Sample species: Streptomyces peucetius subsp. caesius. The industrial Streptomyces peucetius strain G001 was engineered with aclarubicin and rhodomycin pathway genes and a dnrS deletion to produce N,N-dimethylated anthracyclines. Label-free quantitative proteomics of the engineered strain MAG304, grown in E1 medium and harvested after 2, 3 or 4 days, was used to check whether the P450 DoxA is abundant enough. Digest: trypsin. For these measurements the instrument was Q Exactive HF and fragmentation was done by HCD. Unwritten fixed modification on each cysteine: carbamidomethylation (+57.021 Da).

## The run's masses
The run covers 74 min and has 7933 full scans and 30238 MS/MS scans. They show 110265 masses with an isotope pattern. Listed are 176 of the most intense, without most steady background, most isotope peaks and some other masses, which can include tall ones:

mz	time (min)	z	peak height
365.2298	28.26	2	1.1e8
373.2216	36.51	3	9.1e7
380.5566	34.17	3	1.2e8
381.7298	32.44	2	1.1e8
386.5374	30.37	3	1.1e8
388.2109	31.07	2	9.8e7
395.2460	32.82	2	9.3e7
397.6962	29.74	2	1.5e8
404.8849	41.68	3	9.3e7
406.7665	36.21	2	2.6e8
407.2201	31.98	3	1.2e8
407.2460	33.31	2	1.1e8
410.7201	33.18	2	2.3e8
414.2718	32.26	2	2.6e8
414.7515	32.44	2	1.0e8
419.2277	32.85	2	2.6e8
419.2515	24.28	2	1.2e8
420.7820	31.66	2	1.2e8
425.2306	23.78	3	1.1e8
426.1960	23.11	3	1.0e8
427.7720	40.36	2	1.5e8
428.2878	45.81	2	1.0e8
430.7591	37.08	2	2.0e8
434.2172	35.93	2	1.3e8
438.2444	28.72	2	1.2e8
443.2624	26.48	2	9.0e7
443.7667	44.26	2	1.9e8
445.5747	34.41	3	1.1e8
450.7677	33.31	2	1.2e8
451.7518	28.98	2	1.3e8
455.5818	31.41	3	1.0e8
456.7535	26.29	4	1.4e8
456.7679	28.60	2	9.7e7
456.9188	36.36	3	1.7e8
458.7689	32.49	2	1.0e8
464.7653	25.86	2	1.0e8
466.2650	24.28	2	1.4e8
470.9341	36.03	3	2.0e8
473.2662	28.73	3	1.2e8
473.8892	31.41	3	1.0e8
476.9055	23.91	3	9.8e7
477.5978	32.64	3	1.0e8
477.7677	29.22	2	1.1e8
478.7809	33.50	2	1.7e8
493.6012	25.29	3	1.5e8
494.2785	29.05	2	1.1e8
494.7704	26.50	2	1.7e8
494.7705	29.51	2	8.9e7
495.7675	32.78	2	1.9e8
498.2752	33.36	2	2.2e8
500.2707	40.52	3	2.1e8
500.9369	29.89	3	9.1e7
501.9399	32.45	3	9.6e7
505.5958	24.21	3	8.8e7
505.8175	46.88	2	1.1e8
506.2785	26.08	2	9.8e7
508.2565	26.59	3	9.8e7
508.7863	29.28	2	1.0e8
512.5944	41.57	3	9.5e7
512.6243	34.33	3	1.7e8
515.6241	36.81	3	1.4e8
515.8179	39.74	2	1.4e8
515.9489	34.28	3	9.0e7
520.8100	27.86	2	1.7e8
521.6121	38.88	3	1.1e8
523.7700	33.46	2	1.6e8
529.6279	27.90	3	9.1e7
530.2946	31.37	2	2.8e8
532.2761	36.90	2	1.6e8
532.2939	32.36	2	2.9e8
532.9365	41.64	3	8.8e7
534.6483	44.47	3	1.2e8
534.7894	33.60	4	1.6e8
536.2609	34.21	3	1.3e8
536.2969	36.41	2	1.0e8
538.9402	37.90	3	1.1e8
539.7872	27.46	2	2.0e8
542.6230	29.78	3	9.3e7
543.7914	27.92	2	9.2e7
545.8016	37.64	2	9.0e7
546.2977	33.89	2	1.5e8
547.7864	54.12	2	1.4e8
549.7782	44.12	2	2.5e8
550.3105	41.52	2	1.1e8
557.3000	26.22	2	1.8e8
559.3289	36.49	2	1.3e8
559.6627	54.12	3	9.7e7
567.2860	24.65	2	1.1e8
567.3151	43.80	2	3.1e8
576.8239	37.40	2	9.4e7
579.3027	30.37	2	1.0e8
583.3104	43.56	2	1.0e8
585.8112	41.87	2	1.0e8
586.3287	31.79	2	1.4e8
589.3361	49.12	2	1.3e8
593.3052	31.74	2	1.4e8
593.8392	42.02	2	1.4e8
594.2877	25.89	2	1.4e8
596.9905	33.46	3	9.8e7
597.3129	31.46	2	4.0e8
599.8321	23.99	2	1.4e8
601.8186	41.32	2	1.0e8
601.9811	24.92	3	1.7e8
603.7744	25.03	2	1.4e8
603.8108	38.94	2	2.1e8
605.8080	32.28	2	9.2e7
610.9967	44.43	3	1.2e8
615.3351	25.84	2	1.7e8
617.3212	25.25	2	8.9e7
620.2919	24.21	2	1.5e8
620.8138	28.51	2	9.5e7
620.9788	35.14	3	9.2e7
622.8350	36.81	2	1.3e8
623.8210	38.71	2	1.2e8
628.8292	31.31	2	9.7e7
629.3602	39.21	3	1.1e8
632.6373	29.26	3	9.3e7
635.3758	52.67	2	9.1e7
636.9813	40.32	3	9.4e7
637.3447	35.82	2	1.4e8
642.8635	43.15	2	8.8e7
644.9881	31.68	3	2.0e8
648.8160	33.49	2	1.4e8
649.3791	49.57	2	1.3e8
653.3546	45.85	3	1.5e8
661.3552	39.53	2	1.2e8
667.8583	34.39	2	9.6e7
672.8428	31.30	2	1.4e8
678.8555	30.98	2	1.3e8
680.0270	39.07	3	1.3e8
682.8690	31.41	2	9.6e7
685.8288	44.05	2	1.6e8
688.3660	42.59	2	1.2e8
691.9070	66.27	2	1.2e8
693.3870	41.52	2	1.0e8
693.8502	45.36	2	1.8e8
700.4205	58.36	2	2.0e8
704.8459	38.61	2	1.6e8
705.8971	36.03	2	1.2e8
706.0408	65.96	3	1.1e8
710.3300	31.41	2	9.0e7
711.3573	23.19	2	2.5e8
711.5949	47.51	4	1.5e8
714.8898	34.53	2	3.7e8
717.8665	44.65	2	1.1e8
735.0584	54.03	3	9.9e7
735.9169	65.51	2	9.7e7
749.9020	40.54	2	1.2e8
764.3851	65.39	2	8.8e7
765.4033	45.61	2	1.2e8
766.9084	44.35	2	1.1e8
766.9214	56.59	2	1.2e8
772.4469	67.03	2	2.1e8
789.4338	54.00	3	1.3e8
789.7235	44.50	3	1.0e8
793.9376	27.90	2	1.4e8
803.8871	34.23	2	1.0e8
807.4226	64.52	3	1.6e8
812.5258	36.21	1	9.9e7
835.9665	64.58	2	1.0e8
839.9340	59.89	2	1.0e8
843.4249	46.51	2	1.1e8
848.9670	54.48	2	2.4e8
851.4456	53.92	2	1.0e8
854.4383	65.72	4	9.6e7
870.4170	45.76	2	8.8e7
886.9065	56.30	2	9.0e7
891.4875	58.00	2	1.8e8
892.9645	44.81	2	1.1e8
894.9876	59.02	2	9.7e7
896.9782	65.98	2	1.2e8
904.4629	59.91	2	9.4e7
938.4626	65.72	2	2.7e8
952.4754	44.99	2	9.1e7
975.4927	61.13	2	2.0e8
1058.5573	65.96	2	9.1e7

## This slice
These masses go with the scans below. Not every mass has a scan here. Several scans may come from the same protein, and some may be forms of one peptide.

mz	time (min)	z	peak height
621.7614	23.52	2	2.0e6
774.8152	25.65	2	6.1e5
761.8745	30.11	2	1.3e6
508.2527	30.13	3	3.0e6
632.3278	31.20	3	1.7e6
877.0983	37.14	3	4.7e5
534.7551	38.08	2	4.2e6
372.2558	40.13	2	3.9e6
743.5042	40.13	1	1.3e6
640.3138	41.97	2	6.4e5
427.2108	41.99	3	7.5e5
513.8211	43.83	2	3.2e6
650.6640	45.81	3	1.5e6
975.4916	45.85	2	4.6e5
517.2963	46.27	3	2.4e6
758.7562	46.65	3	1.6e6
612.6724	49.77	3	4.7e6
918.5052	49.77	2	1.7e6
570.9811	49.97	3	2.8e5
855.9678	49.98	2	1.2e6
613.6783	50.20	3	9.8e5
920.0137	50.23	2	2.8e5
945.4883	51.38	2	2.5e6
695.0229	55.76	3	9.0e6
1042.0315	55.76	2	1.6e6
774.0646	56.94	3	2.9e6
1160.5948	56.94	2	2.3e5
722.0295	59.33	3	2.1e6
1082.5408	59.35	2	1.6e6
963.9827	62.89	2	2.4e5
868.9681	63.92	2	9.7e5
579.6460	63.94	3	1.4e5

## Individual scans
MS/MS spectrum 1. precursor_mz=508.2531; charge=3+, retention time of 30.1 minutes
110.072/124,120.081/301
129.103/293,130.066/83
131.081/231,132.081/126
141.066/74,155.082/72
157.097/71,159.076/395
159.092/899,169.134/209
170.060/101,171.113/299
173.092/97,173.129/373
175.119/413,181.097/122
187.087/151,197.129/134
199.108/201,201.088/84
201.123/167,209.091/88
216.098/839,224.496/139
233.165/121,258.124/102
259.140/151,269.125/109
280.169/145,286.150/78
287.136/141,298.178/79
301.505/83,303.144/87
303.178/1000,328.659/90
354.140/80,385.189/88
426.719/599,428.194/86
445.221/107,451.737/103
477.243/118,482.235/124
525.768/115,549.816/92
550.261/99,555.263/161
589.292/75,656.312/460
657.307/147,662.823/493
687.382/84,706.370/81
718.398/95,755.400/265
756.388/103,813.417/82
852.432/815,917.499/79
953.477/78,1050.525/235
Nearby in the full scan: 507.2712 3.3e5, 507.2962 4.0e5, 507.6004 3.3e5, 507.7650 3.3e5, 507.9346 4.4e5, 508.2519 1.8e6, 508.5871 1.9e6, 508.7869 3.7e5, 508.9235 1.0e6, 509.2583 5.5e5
Call: TGGAWPTPVTHDQR (0.99)
Identified fragments: [(303.178, "y2"), (159.092, "immonium W"), (216.098, "b3"), (852.432, "y7"), (426.719, "y7++"), (656.312, "y5"), (175.119, "y1"), (159.076, "b2"), (173.129, "internal VT-CO"), (171.113, "internal PT-CO"), (1050.525, "y9"), (131.081, "a2"), (169.134, "internal PV-CO"), (199.108, "internal PT"), (201.123, "internal VT"), (555.263, "y4"), (259.140, "a4"), (287.136, "b4"), (197.129, "internal PV"), (110.072, "immonium H"), (181.097, "internal PT-H2O"), (477.243, "y8++"), (525.768, "y9++"), (269.125, "b4-H2O"), (258.124, "internal AW"), (550.261, "internal PVTHD"), (328.659, "y5++"), (385.189, "internal WPT"), (354.140, "internal THD"), (298.178, "internal TPV"), (953.477, "y8"), (286.150, "y2-NH3"), (141.066, "b2-H2O")]

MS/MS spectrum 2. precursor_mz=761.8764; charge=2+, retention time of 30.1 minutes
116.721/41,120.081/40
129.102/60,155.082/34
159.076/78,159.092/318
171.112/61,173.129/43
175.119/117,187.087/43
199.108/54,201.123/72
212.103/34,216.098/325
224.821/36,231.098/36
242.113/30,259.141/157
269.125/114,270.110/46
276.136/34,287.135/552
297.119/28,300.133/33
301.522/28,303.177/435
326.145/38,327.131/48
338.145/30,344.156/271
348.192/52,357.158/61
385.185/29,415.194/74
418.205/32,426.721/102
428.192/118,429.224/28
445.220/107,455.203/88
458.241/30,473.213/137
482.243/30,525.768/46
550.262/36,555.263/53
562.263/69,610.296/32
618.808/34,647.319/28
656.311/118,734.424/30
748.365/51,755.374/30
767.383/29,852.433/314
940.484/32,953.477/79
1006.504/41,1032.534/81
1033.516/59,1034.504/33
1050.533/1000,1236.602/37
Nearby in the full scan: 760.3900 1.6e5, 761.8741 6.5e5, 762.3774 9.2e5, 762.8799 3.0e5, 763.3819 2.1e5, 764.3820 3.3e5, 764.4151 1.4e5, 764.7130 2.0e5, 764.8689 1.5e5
The same neutral mass as scan 1, at another charge and at about the same time. Shared peaks include scan 1's y2, y4, y5, y7, y7++, y8, y9 and y9++.
Call: TGGAWPTPVTHDQR (0.99)
Identified fragments: [(1050.533, "y9"), (287.135, "b4"), (303.177, "y2"), (216.098, "b3"), (159.092, "immonium W"), (852.433, "y7"), (259.141, "a4"), (473.213, "b5"), (656.311, "y5"), (175.119, "y1"), (269.125, "b4-H2O"), (445.220, "a5"), (426.721, "y7++"), (455.203, "b5-H2O"), (1032.534, "y9-H2O"), (953.477, "y8"), (159.076, "b2"), (201.123, "internal VT"), (171.112, "internal PT-CO"), (1033.516, "y9-NH3"), (199.108, "internal PT"), (555.263, "y4"), (525.768, "y9++"), (173.129, "internal VT-CO"), (1236.602, "y10"), (550.262, "internal PVTHD"), (618.808, "y10++"), (418.205, "y3"), (610.296, "y10-NH3++"), (755.374, "y6"), (482.243, "internal WPTP"), (385.185, "internal WPT")]

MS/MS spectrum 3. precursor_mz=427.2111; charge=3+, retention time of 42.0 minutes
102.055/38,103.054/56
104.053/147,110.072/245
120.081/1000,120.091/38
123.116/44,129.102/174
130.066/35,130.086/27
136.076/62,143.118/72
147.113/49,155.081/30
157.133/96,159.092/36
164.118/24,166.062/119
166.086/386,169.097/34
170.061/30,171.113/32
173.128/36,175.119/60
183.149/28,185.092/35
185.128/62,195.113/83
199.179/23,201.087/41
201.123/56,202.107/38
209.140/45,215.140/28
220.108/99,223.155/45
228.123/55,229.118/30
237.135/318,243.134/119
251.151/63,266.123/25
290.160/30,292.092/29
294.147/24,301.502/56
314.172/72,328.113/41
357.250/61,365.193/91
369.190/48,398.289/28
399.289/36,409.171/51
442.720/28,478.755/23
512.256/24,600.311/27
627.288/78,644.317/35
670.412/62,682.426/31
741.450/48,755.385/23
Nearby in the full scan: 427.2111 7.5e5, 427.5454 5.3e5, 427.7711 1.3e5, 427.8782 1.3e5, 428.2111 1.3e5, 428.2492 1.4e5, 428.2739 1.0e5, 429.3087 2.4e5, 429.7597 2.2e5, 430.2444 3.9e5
Call: VHQFDKVEMF (0.99)
Identified fragments: [(120.081, "immonium F"), (166.086, "y1"), (237.135, "b2"), (110.072, "immonium H"), (104.053, "immonium M"), (365.193, "b3"), (627.288, "b5"), (201.123, "internal VE-CO"), (369.190, "b6-H2O++"), (209.140, "a2"), (102.055, "immonium E"), (229.118, "internal VE"), (266.123, "internal HQ"), (755.385, "b6")]

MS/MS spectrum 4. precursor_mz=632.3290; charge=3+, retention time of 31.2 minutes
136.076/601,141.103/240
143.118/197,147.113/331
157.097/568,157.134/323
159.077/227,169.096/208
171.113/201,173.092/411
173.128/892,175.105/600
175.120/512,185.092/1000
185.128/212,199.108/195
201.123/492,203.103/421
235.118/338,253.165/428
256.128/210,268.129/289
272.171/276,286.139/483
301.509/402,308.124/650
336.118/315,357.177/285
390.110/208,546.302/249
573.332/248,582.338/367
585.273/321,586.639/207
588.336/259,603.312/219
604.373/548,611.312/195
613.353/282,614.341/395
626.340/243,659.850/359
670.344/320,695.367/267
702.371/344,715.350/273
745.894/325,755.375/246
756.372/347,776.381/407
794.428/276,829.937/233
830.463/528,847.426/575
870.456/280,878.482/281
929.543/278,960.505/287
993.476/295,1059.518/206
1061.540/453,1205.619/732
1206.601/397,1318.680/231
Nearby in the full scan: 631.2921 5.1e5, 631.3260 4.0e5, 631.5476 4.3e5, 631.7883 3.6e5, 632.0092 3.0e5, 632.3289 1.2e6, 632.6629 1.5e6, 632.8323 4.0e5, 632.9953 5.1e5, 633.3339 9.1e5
Call: TTTTTALGSTLATERQDK (0.99)
Identified fragments: [(185.092, "b2-H2O"), (1205.619, "y11"), (175.105, "a2"), (847.426, "y7"), (286.139, "b3-H2O"), (1061.540, "y9"), (203.103, "b2"), (776.381, "y6"), (659.850, "y12++"), (147.113, "y1"), (745.894, "y14++"), (960.505, "y8"), (695.367, "y13++"), (546.302, "y4"), (1318.680, "y12"), (603.312, "y11++")]

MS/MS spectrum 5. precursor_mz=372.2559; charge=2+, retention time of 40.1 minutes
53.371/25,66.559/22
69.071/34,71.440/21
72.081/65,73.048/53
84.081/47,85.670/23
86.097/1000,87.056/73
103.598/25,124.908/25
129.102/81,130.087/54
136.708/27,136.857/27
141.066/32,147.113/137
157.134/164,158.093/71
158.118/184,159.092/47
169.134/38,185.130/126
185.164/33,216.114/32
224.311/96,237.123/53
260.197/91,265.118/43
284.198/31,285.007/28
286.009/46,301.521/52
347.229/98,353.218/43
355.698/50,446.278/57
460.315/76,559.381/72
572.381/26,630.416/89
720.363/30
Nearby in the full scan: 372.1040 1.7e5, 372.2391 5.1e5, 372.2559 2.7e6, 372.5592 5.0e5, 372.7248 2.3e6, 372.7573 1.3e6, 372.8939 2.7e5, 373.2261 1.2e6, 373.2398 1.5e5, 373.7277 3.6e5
Call: IAVISLK (0.99)
Identified fragments: [(86.097, "immonium L/I"), (157.134, "a2"), (147.113, "y1"), (185.130, "b2"), (347.229, "y3"), (260.197, "y2"), (630.416, "y6"), (129.102, "y1-H2O"), (460.315, "y4"), (559.381, "y5"), (72.081, "immonium V"), (130.087, "y1-NH3"), (84.081, "immonium K-NH3"), (284.198, "b3")]

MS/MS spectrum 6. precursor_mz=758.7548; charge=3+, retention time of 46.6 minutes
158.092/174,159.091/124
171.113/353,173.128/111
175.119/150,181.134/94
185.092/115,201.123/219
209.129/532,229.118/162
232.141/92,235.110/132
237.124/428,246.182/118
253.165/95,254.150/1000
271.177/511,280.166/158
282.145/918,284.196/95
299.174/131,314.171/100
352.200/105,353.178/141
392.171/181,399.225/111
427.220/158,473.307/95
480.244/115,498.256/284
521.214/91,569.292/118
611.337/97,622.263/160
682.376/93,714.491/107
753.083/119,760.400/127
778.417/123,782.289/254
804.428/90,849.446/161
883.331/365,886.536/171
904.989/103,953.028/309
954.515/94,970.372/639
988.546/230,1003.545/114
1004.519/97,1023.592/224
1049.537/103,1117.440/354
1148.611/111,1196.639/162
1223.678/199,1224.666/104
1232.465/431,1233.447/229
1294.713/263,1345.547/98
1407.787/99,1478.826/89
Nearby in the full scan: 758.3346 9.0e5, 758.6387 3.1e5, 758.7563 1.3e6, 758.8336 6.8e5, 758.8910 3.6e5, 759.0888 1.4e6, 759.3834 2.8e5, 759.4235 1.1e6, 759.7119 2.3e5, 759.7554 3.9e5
Call: no confident match

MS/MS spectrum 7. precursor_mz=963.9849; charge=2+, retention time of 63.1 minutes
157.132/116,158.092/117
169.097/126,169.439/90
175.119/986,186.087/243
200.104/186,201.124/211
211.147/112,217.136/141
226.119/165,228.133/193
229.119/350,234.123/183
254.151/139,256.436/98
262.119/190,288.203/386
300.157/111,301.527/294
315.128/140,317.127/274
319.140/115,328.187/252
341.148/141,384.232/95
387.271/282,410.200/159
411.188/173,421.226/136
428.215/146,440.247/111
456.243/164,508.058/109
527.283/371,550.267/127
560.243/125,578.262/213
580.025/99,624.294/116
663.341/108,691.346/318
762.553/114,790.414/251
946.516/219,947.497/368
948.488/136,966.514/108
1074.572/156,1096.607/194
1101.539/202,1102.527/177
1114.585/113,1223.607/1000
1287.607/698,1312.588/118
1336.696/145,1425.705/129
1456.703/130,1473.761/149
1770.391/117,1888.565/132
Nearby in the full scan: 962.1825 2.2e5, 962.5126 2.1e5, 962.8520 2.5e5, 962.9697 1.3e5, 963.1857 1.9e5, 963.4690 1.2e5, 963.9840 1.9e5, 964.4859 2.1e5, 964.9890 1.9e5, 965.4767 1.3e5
Call: DLVQAIPYLNSYM[+15.9949]DIR (0.99)
Identified fragments: [(1223.607, "y10-CH4SO"), (175.119, "y1"), (1287.607, "y10"), (288.203, "y2"), (527.283, "b5"), (229.119, "b2"), (328.187, "b3"), (201.124, "a2"), (456.243, "b4"), (1336.696, "y11-CH4SO"), (550.267, "y4"), (158.092, "y1-NH3")]

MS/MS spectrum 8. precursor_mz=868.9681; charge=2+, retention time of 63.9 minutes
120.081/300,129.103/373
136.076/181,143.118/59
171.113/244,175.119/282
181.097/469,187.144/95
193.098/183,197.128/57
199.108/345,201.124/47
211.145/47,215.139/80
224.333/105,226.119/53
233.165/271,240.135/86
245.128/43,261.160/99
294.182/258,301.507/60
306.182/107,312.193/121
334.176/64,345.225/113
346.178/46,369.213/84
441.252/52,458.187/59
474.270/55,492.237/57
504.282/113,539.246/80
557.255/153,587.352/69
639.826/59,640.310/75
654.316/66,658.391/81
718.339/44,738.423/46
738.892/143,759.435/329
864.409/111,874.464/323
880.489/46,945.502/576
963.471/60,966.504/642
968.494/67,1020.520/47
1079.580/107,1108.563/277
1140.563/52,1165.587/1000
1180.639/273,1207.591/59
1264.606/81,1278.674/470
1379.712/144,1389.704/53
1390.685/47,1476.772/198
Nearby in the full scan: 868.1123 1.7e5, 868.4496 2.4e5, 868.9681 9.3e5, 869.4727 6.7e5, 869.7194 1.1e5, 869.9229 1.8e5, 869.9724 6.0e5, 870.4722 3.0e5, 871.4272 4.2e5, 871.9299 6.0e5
Call: LFPTLGYADTALEAVR (0.99)
Identified fragments: [(1165.587, "y11"), (945.502, "y9"), (1278.674, "y12"), (181.097, "internal PT-H2O"), (199.108, "internal PT"), (759.435, "y7"), (874.464, "y8"), (120.081, "immonium F"), (175.119, "y1"), (1108.563, "y10"), (233.165, "a2"), (294.182, "internal PTL-H2O"), (171.113, "internal LG"), (1476.772, "y14"), (136.076, "immonium Y"), (1379.712, "y13"), (738.892, "y14++"), (312.193, "internal PTL"), (345.225, "y3"), (261.160, "b2"), (187.144, "internal TL-CO"), (369.213, "internal PTLG"), (658.391, "y6"), (215.139, "internal TL"), (587.352, "y5"), (334.176, "internal LGY"), (143.118, "internal LG-CO"), (197.128, "internal TL-H2O"), (474.270, "y4"), (441.252, "b4-H2O"), (346.178, "internal FPT"), (245.128, "internal FP")]

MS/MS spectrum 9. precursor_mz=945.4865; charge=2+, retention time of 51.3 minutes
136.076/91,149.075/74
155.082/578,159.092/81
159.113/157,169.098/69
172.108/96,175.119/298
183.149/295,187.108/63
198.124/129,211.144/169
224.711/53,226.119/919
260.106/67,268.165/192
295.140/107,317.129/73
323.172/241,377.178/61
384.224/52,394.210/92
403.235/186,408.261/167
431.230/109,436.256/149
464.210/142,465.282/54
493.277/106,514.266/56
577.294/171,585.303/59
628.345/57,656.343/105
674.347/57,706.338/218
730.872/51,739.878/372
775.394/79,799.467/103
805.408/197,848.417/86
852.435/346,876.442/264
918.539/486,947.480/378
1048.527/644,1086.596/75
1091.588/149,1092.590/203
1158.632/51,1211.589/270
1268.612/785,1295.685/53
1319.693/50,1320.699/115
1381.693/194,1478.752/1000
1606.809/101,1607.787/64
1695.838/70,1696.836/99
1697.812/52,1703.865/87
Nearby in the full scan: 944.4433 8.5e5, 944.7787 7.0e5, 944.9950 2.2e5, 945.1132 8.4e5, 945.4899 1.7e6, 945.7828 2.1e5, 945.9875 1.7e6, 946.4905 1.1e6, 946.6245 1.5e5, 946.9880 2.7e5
Call: SVPGAPLGYTAAVELSSDR (0.99)
Identified fragments: [(1478.752, "y14"), (226.119, "internal PGA"), (1268.612, "y12"), (1048.527, "y10"), (155.082, "internal PG"), (947.480, "y9"), (739.878, "y14++"), (852.435, "y17++"), (175.119, "y1"), (183.149, "internal PL-CO"), (1211.589, "y11"), (876.442, "y8"), (323.172, "b4-H2O"), (706.338, "y6"), (805.408, "y7"), (1381.693, "y13"), (268.165, "internal PLG"), (577.294, "y5"), (211.144, "internal PL"), (159.113, "a2"), (436.256, "internal PGAPL"), (464.210, "y4"), (431.230, "internal PLGY"), (493.277, "internal PGAPLG"), (1606.809, "y16"), (394.210, "b5-H2O"), (136.076, "immonium Y"), (1703.865, "y17"), (775.394, "y15++"), (169.098, "b2-H2O"), (187.108, "b2"), (377.178, "y3"), (730.872, "y14-H2O++")]

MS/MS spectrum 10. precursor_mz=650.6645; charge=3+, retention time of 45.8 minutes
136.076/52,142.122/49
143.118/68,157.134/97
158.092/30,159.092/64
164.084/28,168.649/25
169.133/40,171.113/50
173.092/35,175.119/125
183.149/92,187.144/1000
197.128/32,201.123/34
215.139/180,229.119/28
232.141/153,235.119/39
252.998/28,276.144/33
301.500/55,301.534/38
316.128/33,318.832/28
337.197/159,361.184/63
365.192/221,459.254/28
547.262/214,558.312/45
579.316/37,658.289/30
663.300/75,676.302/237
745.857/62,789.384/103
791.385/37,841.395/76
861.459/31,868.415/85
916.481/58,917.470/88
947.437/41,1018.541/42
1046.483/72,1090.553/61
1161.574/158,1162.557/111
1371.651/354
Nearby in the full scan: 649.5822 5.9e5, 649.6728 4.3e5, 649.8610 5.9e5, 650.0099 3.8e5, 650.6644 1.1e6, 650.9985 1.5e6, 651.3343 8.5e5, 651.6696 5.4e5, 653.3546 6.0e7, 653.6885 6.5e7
Call: TIAGVHPIDEGAIEWEGR (0.99)
Identified fragments: [(187.144, "a2"), (1371.651, "y12"), (676.302, "y5"), (365.192, "internal AGVH"), (547.262, "y4"), (215.139, "b2"), (1161.574, "b12"), (232.141, "y2"), (175.119, "y1"), (789.384, "y6"), (868.415, "y16++"), (1046.483, "y9"), (159.092, "immonium W"), (361.184, "y3"), (745.857, "y13-H2O++"), (1090.553, "b11"), (235.119, "internal HP"), (579.316, "b6"), (201.123, "internal ID-CO"), (316.128, "internal EW"), (197.128, "b2-H2O"), (658.289, "y5-H2O"), (158.092, "y1-NH3"), (229.119, "internal ID")]

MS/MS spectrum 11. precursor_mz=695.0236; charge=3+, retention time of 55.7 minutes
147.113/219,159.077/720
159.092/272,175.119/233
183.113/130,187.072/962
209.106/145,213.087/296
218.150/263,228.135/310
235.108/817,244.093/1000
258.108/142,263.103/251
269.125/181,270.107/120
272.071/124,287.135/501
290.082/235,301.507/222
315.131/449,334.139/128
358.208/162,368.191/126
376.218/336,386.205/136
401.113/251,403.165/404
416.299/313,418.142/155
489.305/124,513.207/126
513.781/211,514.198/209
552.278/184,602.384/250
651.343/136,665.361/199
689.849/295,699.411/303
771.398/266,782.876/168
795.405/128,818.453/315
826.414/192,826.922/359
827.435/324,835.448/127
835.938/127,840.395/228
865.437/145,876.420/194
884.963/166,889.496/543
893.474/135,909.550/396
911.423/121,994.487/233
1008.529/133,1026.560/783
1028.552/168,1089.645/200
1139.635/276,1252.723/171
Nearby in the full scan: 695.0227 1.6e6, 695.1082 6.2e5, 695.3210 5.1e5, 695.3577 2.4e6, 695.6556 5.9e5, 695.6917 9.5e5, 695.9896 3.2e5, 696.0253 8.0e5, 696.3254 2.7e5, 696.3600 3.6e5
Call: GEGAVQCELIHATDLLGTAK (0.99)
Identified fragments: [(244.093, "b3"), (187.072, "b2"), (1026.560, "y10"), (159.077, "a2"), (889.496, "y9"), (287.135, "a4"), (315.131, "b4"), (403.165, "internal CEL"), (826.922, "y15-NH3++"), (376.218, "y4"), (818.453, "y8"), (228.135, "internal VQ"), (699.411, "y7-H2O"), (1139.635, "y11"), (771.398, "y14++"), (218.150, "y2"), (602.384, "y6"), (290.082, "internal CE"), (147.113, "y1"), (513.781, "y10++"), (826.414, "y15-H2O++"), (1252.723, "y12"), (884.963, "y16++"), (358.208, "y4-H2O"), (258.108, "internal EGA"), (1008.529, "y10-H2O"), (835.448, "y15++"), (272.071, "internal CE-H2O"), (489.305, "y5")]

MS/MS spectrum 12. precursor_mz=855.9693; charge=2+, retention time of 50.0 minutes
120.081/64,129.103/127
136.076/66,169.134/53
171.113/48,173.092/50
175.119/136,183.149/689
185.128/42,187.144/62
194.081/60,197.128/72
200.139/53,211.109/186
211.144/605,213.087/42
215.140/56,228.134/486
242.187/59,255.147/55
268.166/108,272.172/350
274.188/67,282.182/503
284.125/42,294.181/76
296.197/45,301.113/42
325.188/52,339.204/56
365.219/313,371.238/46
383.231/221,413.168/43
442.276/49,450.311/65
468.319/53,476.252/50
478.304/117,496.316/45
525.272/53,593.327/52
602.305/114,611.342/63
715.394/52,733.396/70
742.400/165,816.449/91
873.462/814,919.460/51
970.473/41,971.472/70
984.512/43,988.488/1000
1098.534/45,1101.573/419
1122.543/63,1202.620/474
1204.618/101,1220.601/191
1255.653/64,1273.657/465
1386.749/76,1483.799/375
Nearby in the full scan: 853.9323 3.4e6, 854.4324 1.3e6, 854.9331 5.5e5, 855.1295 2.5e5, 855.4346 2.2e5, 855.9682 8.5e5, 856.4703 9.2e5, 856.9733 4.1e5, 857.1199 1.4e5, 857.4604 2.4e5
Call: VQPLATLN[+0.9840]GTLCAVPR (0.99)
Identified fragments: [(988.488, "y9"), (873.462, "y8"), (183.149, "internal PL-CO"), (211.144, "internal PL"), (282.182, "internal PLA"), (228.134, "b2"), (1202.620, "y11"), (1273.657, "y12"), (1101.573, "y10"), (1483.799, "y14"), (272.172, "y2"), (383.231, "internal PLAT"), (211.109, "b2-NH3"), (742.400, "y14++"), (175.119, "y1"), (602.305, "y5"), (268.166, "internal AVP"), (816.449, "y7"), (1386.749, "y13"), (197.128, "internal VP"), (733.396, "y14-H2O++"), (971.472, "y9-NH3"), (1255.653, "y12-H2O"), (611.342, "internal PLATLN[+0.9840]"), (187.144, "internal TL-CO"), (215.140, "internal TL"), (339.204, "internal QPL"), (255.147, "y2-NH3"), (200.139, "a2"), (169.134, "internal VP-CO"), (715.394, "y6"), (593.327, "b6-NH3"), (325.188, "b3"), (173.092, "internal AT"), (442.276, "y4"), (171.113, "internal AV"), (371.238, "y3"), (496.316, "internal PLATL"), (185.128, "internal LA"), (970.473, "y9-H2O")]

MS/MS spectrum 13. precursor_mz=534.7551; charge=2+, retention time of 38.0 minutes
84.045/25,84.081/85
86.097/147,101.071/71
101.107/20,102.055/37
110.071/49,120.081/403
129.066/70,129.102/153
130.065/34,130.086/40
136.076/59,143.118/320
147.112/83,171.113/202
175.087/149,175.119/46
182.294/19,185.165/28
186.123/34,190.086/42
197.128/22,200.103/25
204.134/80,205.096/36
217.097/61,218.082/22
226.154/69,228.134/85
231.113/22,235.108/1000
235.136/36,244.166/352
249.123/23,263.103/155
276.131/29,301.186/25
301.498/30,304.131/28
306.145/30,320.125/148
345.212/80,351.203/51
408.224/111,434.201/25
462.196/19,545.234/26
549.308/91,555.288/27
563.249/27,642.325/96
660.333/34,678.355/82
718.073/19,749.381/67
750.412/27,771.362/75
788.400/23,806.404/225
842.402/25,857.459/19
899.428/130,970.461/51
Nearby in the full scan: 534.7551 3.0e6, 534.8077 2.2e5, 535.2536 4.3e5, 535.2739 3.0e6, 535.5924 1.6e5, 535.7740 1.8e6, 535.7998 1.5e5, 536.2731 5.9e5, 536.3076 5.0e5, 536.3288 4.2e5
Call: DFGAEGFTPK (0.99)
Identified fragments: [(235.108, "a2"), (120.081, "immonium F"), (244.166, "y2"), (806.404, "y8"), (263.103, "b2"), (129.102, "y1-H2O"), (320.125, "b3"), (549.308, "y5"), (84.081, "immonium K-NH3"), (147.112, "y1"), (678.355, "y6"), (345.212, "y3"), (101.071, "internal GA-CO"), (129.066, "internal GA"), (226.154, "y2-H2O"), (749.381, "y7"), (130.086, "y1-NH3"), (102.055, "immonium E"), (205.096, "internal FG"), (660.333, "y6-H2O"), (306.145, "internal GFT"), (84.045, "immonium E-H2O"), (788.400, "y8-H2O"), (249.123, "internal FT"), (231.113, "internal FT-H2O"), (101.107, "immonium K")]
Probably co-isolated: VAGAESFGFGK (2+), giving b2 171.113, y2 204.134, b3 228.134, y3 351.203, y4 408.224, y5 555.288, y6 642.325, y7 771.362, y8 842.402, y9 899.428, y10 970.461

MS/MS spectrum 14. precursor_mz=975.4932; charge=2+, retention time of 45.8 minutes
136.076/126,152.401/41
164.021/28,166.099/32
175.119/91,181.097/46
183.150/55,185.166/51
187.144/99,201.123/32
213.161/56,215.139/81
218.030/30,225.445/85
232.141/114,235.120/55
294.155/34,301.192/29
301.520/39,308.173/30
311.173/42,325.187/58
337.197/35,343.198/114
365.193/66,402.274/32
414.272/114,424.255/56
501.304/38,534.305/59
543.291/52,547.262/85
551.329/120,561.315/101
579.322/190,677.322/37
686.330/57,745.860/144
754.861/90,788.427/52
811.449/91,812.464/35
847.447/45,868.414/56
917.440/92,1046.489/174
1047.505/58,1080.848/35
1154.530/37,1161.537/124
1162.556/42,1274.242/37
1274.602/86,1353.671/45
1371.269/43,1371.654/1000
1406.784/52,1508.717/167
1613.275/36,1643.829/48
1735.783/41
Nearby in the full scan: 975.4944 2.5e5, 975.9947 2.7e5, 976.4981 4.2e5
Same neutral mass as scan 10, at another charge and at about the same time. Recurring here: that scan's b2, b6, y1, y2, y4, y9, y12 and y16++.
Call: TIAGVHPIDEGAIEWEGR (0.99)
Identified fragments: [(1371.654, "y12"), (579.322, "b6"), (1046.489, "y9"), (1508.717, "y13"), (745.860, "y13-H2O++"), (551.329, "a6"), (232.141, "y2"), (343.198, "b4"), (561.315, "b6-H2O"), (187.144, "a2"), (917.440, "y8"), (175.119, "y1"), (754.861, "y13++"), (1274.602, "y11"), (547.262, "y4"), (215.139, "b2"), (365.193, "internal AGVH"), (325.187, "b4-H2O"), (686.330, "y12++"), (424.255, "b5-H2O"), (868.414, "y16++"), (235.120, "internal HP"), (677.322, "y12-H2O++"), (294.155, "internal GVH")]

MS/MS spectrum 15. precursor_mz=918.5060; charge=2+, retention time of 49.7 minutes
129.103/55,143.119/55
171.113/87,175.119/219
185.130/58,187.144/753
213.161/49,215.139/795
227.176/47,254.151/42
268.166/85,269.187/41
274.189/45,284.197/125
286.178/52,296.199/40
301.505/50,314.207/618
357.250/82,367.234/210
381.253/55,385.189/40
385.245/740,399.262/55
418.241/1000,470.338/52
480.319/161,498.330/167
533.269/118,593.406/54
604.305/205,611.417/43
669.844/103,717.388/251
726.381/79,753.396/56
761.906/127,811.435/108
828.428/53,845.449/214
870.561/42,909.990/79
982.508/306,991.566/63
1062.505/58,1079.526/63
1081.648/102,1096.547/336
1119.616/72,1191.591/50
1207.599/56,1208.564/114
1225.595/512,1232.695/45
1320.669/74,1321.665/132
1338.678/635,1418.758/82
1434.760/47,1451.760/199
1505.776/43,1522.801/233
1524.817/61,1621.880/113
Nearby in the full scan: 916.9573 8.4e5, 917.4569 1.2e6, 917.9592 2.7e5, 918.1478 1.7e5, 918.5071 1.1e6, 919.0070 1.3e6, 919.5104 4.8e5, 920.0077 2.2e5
Call: TIVAILENHQLADGSVR (0.99)
Identified fragments: [(418.241, "y4"), (215.139, "b2"), (187.144, "a2"), (385.245, "b4"), (1338.678, "y12"), (314.207, "b3"), (1225.595, "y11"), (1096.547, "y10"), (982.508, "y9"), (717.388, "y7"), (1522.801, "y14"), (175.119, "y1"), (845.449, "y8"), (367.234, "b4-H2O"), (604.305, "y6"), (1451.760, "y13"), (498.330, "b5"), (480.319, "b5-H2O"), (761.906, "y14++"), (284.197, "internal IVA"), (533.269, "y5"), (1208.564, "y11-NH3"), (1621.880, "y15"), (811.435, "y15++"), (669.844, "y12++"), (171.113, "internal VA"), (357.250, "a4"), (1418.758, "b13"), (909.990, "precursor-NH3++"), (726.381, "y13++"), (1320.669, "y12-H2O"), (1119.616, "b10"), (991.566, "b9"), (1079.526, "y10-NH3"), (185.130, "internal AI"), (753.396, "y14-NH3++"), (143.119, "internal VA-CO"), (593.406, "b6-H2O"), (828.428, "y8-NH3"), (470.338, "a5"), (213.161, "internal IV"), (227.176, "internal IL"), (274.189, "y2"), (1232.695, "b11"), (611.417, "b6"), (1505.776, "y14-NH3"), (296.199, "b3-H2O")]

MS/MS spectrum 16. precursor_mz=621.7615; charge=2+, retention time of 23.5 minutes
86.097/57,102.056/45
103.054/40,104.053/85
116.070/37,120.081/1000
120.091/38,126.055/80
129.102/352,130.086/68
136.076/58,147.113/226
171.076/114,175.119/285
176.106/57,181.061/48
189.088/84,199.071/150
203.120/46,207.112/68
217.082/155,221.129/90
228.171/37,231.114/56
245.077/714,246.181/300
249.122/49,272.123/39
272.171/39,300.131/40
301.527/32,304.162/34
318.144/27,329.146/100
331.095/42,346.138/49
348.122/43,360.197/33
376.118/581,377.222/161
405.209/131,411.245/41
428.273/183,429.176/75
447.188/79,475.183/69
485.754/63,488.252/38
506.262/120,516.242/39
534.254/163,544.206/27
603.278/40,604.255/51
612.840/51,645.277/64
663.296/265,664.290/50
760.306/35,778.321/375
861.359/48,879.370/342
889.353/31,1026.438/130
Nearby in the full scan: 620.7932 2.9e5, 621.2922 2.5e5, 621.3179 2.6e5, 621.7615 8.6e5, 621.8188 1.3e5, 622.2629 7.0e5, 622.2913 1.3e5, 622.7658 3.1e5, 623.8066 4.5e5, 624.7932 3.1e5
Call: ESFTDEETER (0.99)
Identified fragments: [(120.081, "immonium F"), (245.077, "internal DE"), (778.321, "y6"), (879.370, "y7"), (175.119, "y1"), (663.296, "y5"), (534.254, "y4"), (217.082, "b2"), (199.071, "b2-H2O"), (405.209, "y3"), (1026.438, "y8"), (221.129, "internal FT-CO"), (189.088, "a2"), (447.188, "b4-H2O"), (231.114, "internal FT-H2O"), (346.138, "b3-H2O"), (249.122, "internal FT"), (861.359, "y7-H2O"), (102.056, "a1"), (516.242, "y4-H2O"), (760.306, "y6-H2O"), (304.162, "y2")]

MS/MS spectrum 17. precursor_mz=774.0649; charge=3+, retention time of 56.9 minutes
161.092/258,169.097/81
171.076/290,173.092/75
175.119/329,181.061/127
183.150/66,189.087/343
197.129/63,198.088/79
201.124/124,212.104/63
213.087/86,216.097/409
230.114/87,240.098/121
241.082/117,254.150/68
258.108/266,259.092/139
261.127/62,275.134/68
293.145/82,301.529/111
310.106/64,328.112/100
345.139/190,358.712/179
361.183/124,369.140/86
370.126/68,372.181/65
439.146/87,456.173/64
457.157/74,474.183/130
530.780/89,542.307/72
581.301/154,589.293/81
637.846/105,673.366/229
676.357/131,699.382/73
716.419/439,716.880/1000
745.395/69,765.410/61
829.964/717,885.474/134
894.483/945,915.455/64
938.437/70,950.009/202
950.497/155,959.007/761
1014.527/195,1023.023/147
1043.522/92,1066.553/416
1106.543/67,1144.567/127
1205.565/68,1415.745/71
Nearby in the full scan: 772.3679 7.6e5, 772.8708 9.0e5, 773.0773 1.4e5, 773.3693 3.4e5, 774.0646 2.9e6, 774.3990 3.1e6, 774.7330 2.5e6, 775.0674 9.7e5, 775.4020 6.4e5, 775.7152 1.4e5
Call: STSQEEIISAITGATDNAVTRR (0.99)
Identified fragments: [(716.880, "y14++"), (894.483, "y17++"), (959.007, "y18++"), (829.964, "y16++"), (716.419, "y6"), (1066.553, "y20++"), (216.097, "internal SQ"), (189.087, "b2"), (175.119, "y1"), (171.076, "b2-H2O"), (258.108, "b3-H2O"), (161.092, "a2"), (673.366, "y13++"), (950.009, "y18-H2O++"), (1014.527, "y19-NH3++"), (345.139, "internal SQE"), (358.712, "y6++"), (950.497, "y18-NH3++"), (581.301, "y11++"), (1023.023, "y19++"), (259.092, "internal EE"), (885.474, "y17-H2O++"), (474.183, "internal SQEE"), (1144.567, "y11-NH3"), (201.124, "internal IS"), (241.082, "internal EE-H2O"), (637.846, "y12++"), (1043.522, "y10-NH3"), (530.780, "y10++"), (230.114, "internal TGA"), (198.088, "internal SQ-H2O"), (173.092, "internal AT"), (699.382, "y6-NH3"), (915.455, "y8-NH3"), (212.104, "internal TGA-H2O")]

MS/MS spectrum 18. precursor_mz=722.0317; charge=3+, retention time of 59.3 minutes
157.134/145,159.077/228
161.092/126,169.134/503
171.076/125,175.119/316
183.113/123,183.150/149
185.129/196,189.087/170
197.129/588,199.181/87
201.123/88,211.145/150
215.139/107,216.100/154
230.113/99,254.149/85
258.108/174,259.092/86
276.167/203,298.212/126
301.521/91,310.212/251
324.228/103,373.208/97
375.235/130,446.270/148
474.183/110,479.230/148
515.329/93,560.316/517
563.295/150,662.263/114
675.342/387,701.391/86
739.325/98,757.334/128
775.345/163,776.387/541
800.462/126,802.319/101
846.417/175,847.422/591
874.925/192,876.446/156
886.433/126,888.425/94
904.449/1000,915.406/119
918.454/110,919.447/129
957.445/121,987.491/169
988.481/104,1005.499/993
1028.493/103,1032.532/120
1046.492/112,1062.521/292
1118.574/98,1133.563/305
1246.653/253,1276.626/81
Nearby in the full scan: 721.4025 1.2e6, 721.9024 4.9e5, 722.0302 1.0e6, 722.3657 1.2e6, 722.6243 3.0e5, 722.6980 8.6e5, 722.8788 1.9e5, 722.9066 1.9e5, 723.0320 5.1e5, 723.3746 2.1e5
Compared with scan 17, the neutral mass is about 156.10 Da lighter. The peaks in common include scan 17's b2 and y1. Shifted by that mass, divided by the ion's charge: scan 17's y6 to 560.316 (y5 here), y20++ to 988.481 (y19++ here).
Call: STSQEEIISAITGATDNAVTR (0.99)
Identified fragments: [(904.449, "y9"), (1005.499, "y10"), (847.422, "y8"), (197.129, "internal IT-H2O"), (776.387, "y7"), (560.316, "y5"), (675.342, "y6"), (175.119, "y1"), (159.077, "internal SA"), (276.167, "y2"), (185.129, "internal AI"), (258.108, "b3-H2O"), (189.087, "b2"), (987.491, "y10-H2O"), (775.345, "b7"), (216.100, "internal SQ"), (446.270, "y4"), (157.134, "internal AI-CO"), (375.235, "y3"), (757.334, "b7-H2O"), (886.433, "y9-H2O"), (161.092, "a2"), (171.076, "b2-H2O"), (183.113, "internal IS-H2O"), (957.445, "b9-H2O"), (662.263, "b6"), (1046.492, "b10"), (474.183, "internal SQEE"), (215.139, "internal IT"), (988.481, "y19++"), (1028.493, "b10-H2O"), (230.113, "internal TGA"), (1118.574, "y11"), (373.208, "internal SAIT"), (888.425, "b8"), (201.123, "internal IS"), (259.092, "internal EE"), (1276.626, "y13")]

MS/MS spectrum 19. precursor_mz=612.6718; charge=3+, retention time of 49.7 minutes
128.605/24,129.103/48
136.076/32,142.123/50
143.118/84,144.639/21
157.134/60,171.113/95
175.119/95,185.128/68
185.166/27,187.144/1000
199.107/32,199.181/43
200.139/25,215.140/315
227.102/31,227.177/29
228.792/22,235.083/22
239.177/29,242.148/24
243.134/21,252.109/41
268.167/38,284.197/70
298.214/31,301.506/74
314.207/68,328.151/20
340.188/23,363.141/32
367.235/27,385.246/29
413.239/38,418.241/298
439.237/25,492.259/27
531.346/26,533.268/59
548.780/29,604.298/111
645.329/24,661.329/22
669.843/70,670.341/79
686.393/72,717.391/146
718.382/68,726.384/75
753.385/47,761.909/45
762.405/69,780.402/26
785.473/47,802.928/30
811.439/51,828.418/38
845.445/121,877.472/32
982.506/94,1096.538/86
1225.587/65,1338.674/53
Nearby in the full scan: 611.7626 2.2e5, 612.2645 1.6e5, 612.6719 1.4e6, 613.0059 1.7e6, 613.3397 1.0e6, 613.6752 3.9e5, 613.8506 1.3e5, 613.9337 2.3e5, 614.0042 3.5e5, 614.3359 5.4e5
Same neutral mass as scan 15, in a different charge state and at about the same time. The peaks in common include scan 15's y9, y10, y11, y12, y12++, y13++, y14++ and y15++.
Call: TIVAILENHQLADGSVR (0.99)
Identified fragments: [(187.144, "a2"), (215.140, "b2"), (418.241, "y4"), (717.391, "y7"), (845.445, "y8"), (604.298, "y6"), (171.113, "internal VA"), (175.119, "y1"), (982.506, "y9"), (1096.538, "y10"), (143.118, "internal VA-CO"), (670.341, "y12++ iso1"), (726.384, "y13++"), (284.197, "internal IVA"), (669.843, "y12++"), (762.405, "y14++ iso1"), (314.207, "b3"), (185.128, "internal AI"), (1225.587, "y11"), (157.134, "internal AI-CO"), (533.268, "y5"), (1338.674, "y12"), (811.439, "y15++"), (753.385, "y14-NH3++"), (761.909, "y14++"), (199.181, "internal IL-CO"), (252.109, "internal NH"), (828.418, "y8-NH3"), (298.214, "internal AIL"), (802.928, "y15-NH3++"), (548.780, "y10++"), (385.246, "b4"), (227.177, "internal IL"), (367.235, "b4-H2O"), (242.148, "internal QL"), (661.329, "y12-NH3++"), (243.134, "internal LE")]

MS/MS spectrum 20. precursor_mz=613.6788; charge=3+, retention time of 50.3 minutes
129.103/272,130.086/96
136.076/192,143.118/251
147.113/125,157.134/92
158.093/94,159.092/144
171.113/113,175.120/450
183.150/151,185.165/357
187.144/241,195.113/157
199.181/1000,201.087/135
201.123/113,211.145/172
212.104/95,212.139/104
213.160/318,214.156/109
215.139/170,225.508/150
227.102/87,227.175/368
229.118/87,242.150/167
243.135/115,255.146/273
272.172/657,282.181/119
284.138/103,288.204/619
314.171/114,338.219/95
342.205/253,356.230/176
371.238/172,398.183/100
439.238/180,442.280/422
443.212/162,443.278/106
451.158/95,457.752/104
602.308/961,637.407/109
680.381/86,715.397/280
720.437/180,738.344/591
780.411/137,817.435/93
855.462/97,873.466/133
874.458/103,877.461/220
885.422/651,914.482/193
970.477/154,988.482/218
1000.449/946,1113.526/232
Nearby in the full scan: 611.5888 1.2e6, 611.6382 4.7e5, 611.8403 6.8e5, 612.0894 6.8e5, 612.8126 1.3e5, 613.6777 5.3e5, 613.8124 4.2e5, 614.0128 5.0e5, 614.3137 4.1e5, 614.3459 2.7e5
Compared with scan 12, the neutral mass is about 128.09 Da heavier. Recurring here: scan 12's y1, y2, y3, y4, y5, y6, y8 and y9. Moved by the same mass: that scan's b2 to 356.230 (b3 here).
Call: KVQPLATLN[+0.9840]GTLCAVPR (0.90)
Identified fragments: [(602.308, "y5"), (272.172, "y2"), (175.120, "y1"), (442.280, "y4"), (715.397, "y6"), (255.146, "y2-NH3"), (988.482, "y9"), (720.437, "b7-H2O"), (356.230, "b3"), (371.238, "y3"), (211.145, "b2-NH3"), (970.477, "y9-H2O"), (873.466, "y8"), (282.181, "internal PLA"), (637.407, "b6"), (855.462, "y8-H2O"), (338.219, "b3-H2O"), (158.093, "y1-NH3")]

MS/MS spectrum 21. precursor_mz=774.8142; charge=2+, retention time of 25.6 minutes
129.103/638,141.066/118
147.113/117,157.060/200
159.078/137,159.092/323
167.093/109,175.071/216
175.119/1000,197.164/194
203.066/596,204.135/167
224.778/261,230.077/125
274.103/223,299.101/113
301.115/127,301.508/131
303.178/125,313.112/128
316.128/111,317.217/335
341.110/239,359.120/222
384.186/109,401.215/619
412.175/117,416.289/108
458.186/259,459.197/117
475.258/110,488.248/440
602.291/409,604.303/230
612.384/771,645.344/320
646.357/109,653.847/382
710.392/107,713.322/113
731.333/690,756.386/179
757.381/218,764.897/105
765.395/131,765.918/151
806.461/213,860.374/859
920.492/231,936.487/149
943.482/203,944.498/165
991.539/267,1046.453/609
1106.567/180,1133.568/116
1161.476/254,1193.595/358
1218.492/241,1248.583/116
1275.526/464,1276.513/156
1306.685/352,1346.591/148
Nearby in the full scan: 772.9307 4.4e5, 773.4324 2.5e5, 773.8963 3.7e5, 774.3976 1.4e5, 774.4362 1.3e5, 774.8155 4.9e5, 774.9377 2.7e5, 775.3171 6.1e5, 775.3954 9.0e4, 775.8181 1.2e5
Call: SDAGGDWEENSPER (0.99)
Identified fragments: [(175.119, "y1"), (860.374, "y7"), (731.333, "y6"), (401.215, "y3"), (1046.453, "y8"), (203.066, "b2"), (1275.526, "y11"), (488.248, "y4"), (602.291, "y5"), (159.092, "immonium W"), (1161.476, "y9"), (1218.492, "y10"), (274.103, "b3"), (175.071, "a2"), (313.112, "b4-H2O"), (301.115, "internal DAGG"), (230.077, "internal GGD"), (713.322, "y6-H2O"), (316.128, "internal WE"), (384.186, "y3-NH3")]

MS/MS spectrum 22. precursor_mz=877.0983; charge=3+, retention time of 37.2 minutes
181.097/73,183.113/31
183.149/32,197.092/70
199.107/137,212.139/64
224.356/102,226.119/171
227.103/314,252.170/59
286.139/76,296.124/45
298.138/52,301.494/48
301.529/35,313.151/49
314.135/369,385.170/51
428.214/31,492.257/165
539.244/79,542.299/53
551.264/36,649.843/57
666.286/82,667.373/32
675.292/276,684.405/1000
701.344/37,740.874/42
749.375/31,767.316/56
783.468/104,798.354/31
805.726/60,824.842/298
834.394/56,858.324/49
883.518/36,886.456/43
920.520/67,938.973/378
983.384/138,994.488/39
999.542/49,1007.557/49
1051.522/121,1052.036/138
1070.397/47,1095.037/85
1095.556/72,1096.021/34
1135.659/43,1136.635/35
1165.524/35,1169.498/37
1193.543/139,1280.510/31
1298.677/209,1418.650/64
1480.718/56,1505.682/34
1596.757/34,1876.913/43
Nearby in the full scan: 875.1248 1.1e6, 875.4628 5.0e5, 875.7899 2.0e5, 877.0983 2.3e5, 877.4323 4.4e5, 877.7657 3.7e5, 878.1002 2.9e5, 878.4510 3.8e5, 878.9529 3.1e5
Call: [+42.0106]-TAPESPQPIADDDDKSHVPPLTTR (0.90)
Identified fragments: [(684.405, "y6"), (938.973, "y17++"), (314.135, "internal PES"), (1051.522, "y19++"), (783.468, "y7"), (1095.037, "y20++"), (539.244, "internal PESPQ"), (197.092, "b2-H2O"), (920.520, "y8"), (805.726, "y22+++"), (1480.718, "y13"), (298.138, "internal APE"), (385.170, "internal APES"), (1007.557, "y9"), (313.151, "internal SPQ"), (296.124, "internal PES-H2O"), (1135.659, "y10"), (1876.913, "y17"), (740.874, "y13++"), (994.488, "y18-NH3++"), (667.373, "y6-NH3")]

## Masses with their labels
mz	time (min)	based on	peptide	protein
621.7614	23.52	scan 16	ESFTDEETER	-
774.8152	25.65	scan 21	SDAGGDWEENSPER	-
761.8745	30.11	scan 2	TGGAWPTPVTHDQR	SCO5717 family growth-regulating ATPase (A0ABY6ICM0)
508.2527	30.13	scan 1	TGGAWPTPVTHDQR	SCO5717 family growth-regulating ATPase (A0ABY6ICM0)
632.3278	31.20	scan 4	TTTTTALGSTLATERQDK	SCO5717 family growth-regulating ATPase (A0ABY6ICM0)
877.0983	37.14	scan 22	[+42.0106]-TAPESPQPIADDDDKSHVPPLTTR	-
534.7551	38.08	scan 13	DFGAEGFTPK	serS
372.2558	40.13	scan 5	IAVISLK	SCO5717 family growth-regulating ATPase (A0ABY6ICM0)
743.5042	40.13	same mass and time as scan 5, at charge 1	IAVISLK	SCO5717 family growth-regulating ATPase (A0ABY6ICM0)
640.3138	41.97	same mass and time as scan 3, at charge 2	VHQFDKVEMF	serS
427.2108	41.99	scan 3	VHQFDKVEMF	serS
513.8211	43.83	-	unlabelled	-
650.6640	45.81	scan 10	TIAGVHPIDEGAIEWEGR	ATP-binding cassette domain-containing protein (A0ABY6IG06)
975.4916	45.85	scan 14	TIAGVHPIDEGAIEWEGR	ATP-binding cassette domain-containing protein (A0ABY6IG06)
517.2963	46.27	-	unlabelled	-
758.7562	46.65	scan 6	unlabelled	-
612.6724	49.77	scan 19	TIVAILENHQLADGSVR	serS
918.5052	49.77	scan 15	TIVAILENHQLADGSVR	serS
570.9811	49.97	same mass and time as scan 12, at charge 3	VQPLATLN[+0.9840]GTLCAVPR	serS
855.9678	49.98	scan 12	VQPLATLN[+0.9840]GTLCAVPR	serS
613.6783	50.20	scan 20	KVQPLATLN[+0.9840]GTLCAVPR	serS
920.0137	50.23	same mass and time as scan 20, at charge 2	KVQPLATLN[+0.9840]GTLCAVPR	serS
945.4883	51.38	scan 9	SVPGAPLGYTAAVELSSDR	SCO5717 family growth-regulating ATPase (A0ABY6ICM0)
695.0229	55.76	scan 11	GEGAVQCELIHATDLLGTAK	-
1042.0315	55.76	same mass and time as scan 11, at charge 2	GEGAVQCELIHATDLLGTAK	-
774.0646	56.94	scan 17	STSQEEIISAITGATDNAVTRR	ATP-binding cassette domain-containing protein (A0ABY6IG06)
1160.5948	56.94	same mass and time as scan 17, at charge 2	STSQEEIISAITGATDNAVTRR	ATP-binding cassette domain-containing protein (A0ABY6IG06)
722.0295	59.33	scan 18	STSQEEIISAITGATDNAVTR	ATP-binding cassette domain-containing protein (A0ABY6IG06)
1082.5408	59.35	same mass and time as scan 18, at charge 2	STSQEEIISAITGATDNAVTR	ATP-binding cassette domain-containing protein (A0ABY6IG06)
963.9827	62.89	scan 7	DLVQAIPYLNSYM[+15.9949]DIR	SCO5717 family growth-regulating ATPase (A0ABY6ICM0)
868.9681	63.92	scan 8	LFPTLGYADTALEAVR	-
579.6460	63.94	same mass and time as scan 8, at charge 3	LFPTLGYADTALEAVR	-

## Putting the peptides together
- Scans 1, 2, 4, 5, 7 and 9: 5 peptides of SCO5717 family growth-regulating ATPase (OGH68_27025, A0ABY6ICM0). These scans cover residues 563-576, 579-597, 646-652, 658-675 and 702-717 of its 1035 residues.
- Scans 3, 12, 13, 15, 19 and 20: 5 peptides of Serine--tRNA ligase (serS, A0ABY6I898). These scans cover residues 129-138, 277-286 and 372-405 of its 425 residues.
- Scans 10, 14, 17 and 18: 3 peptides of ATP-binding cassette domain-containing protein (OGH68_29065, A0ABY6IG06). These scans cover residues 54-71 and 232-253 of its 262 residues.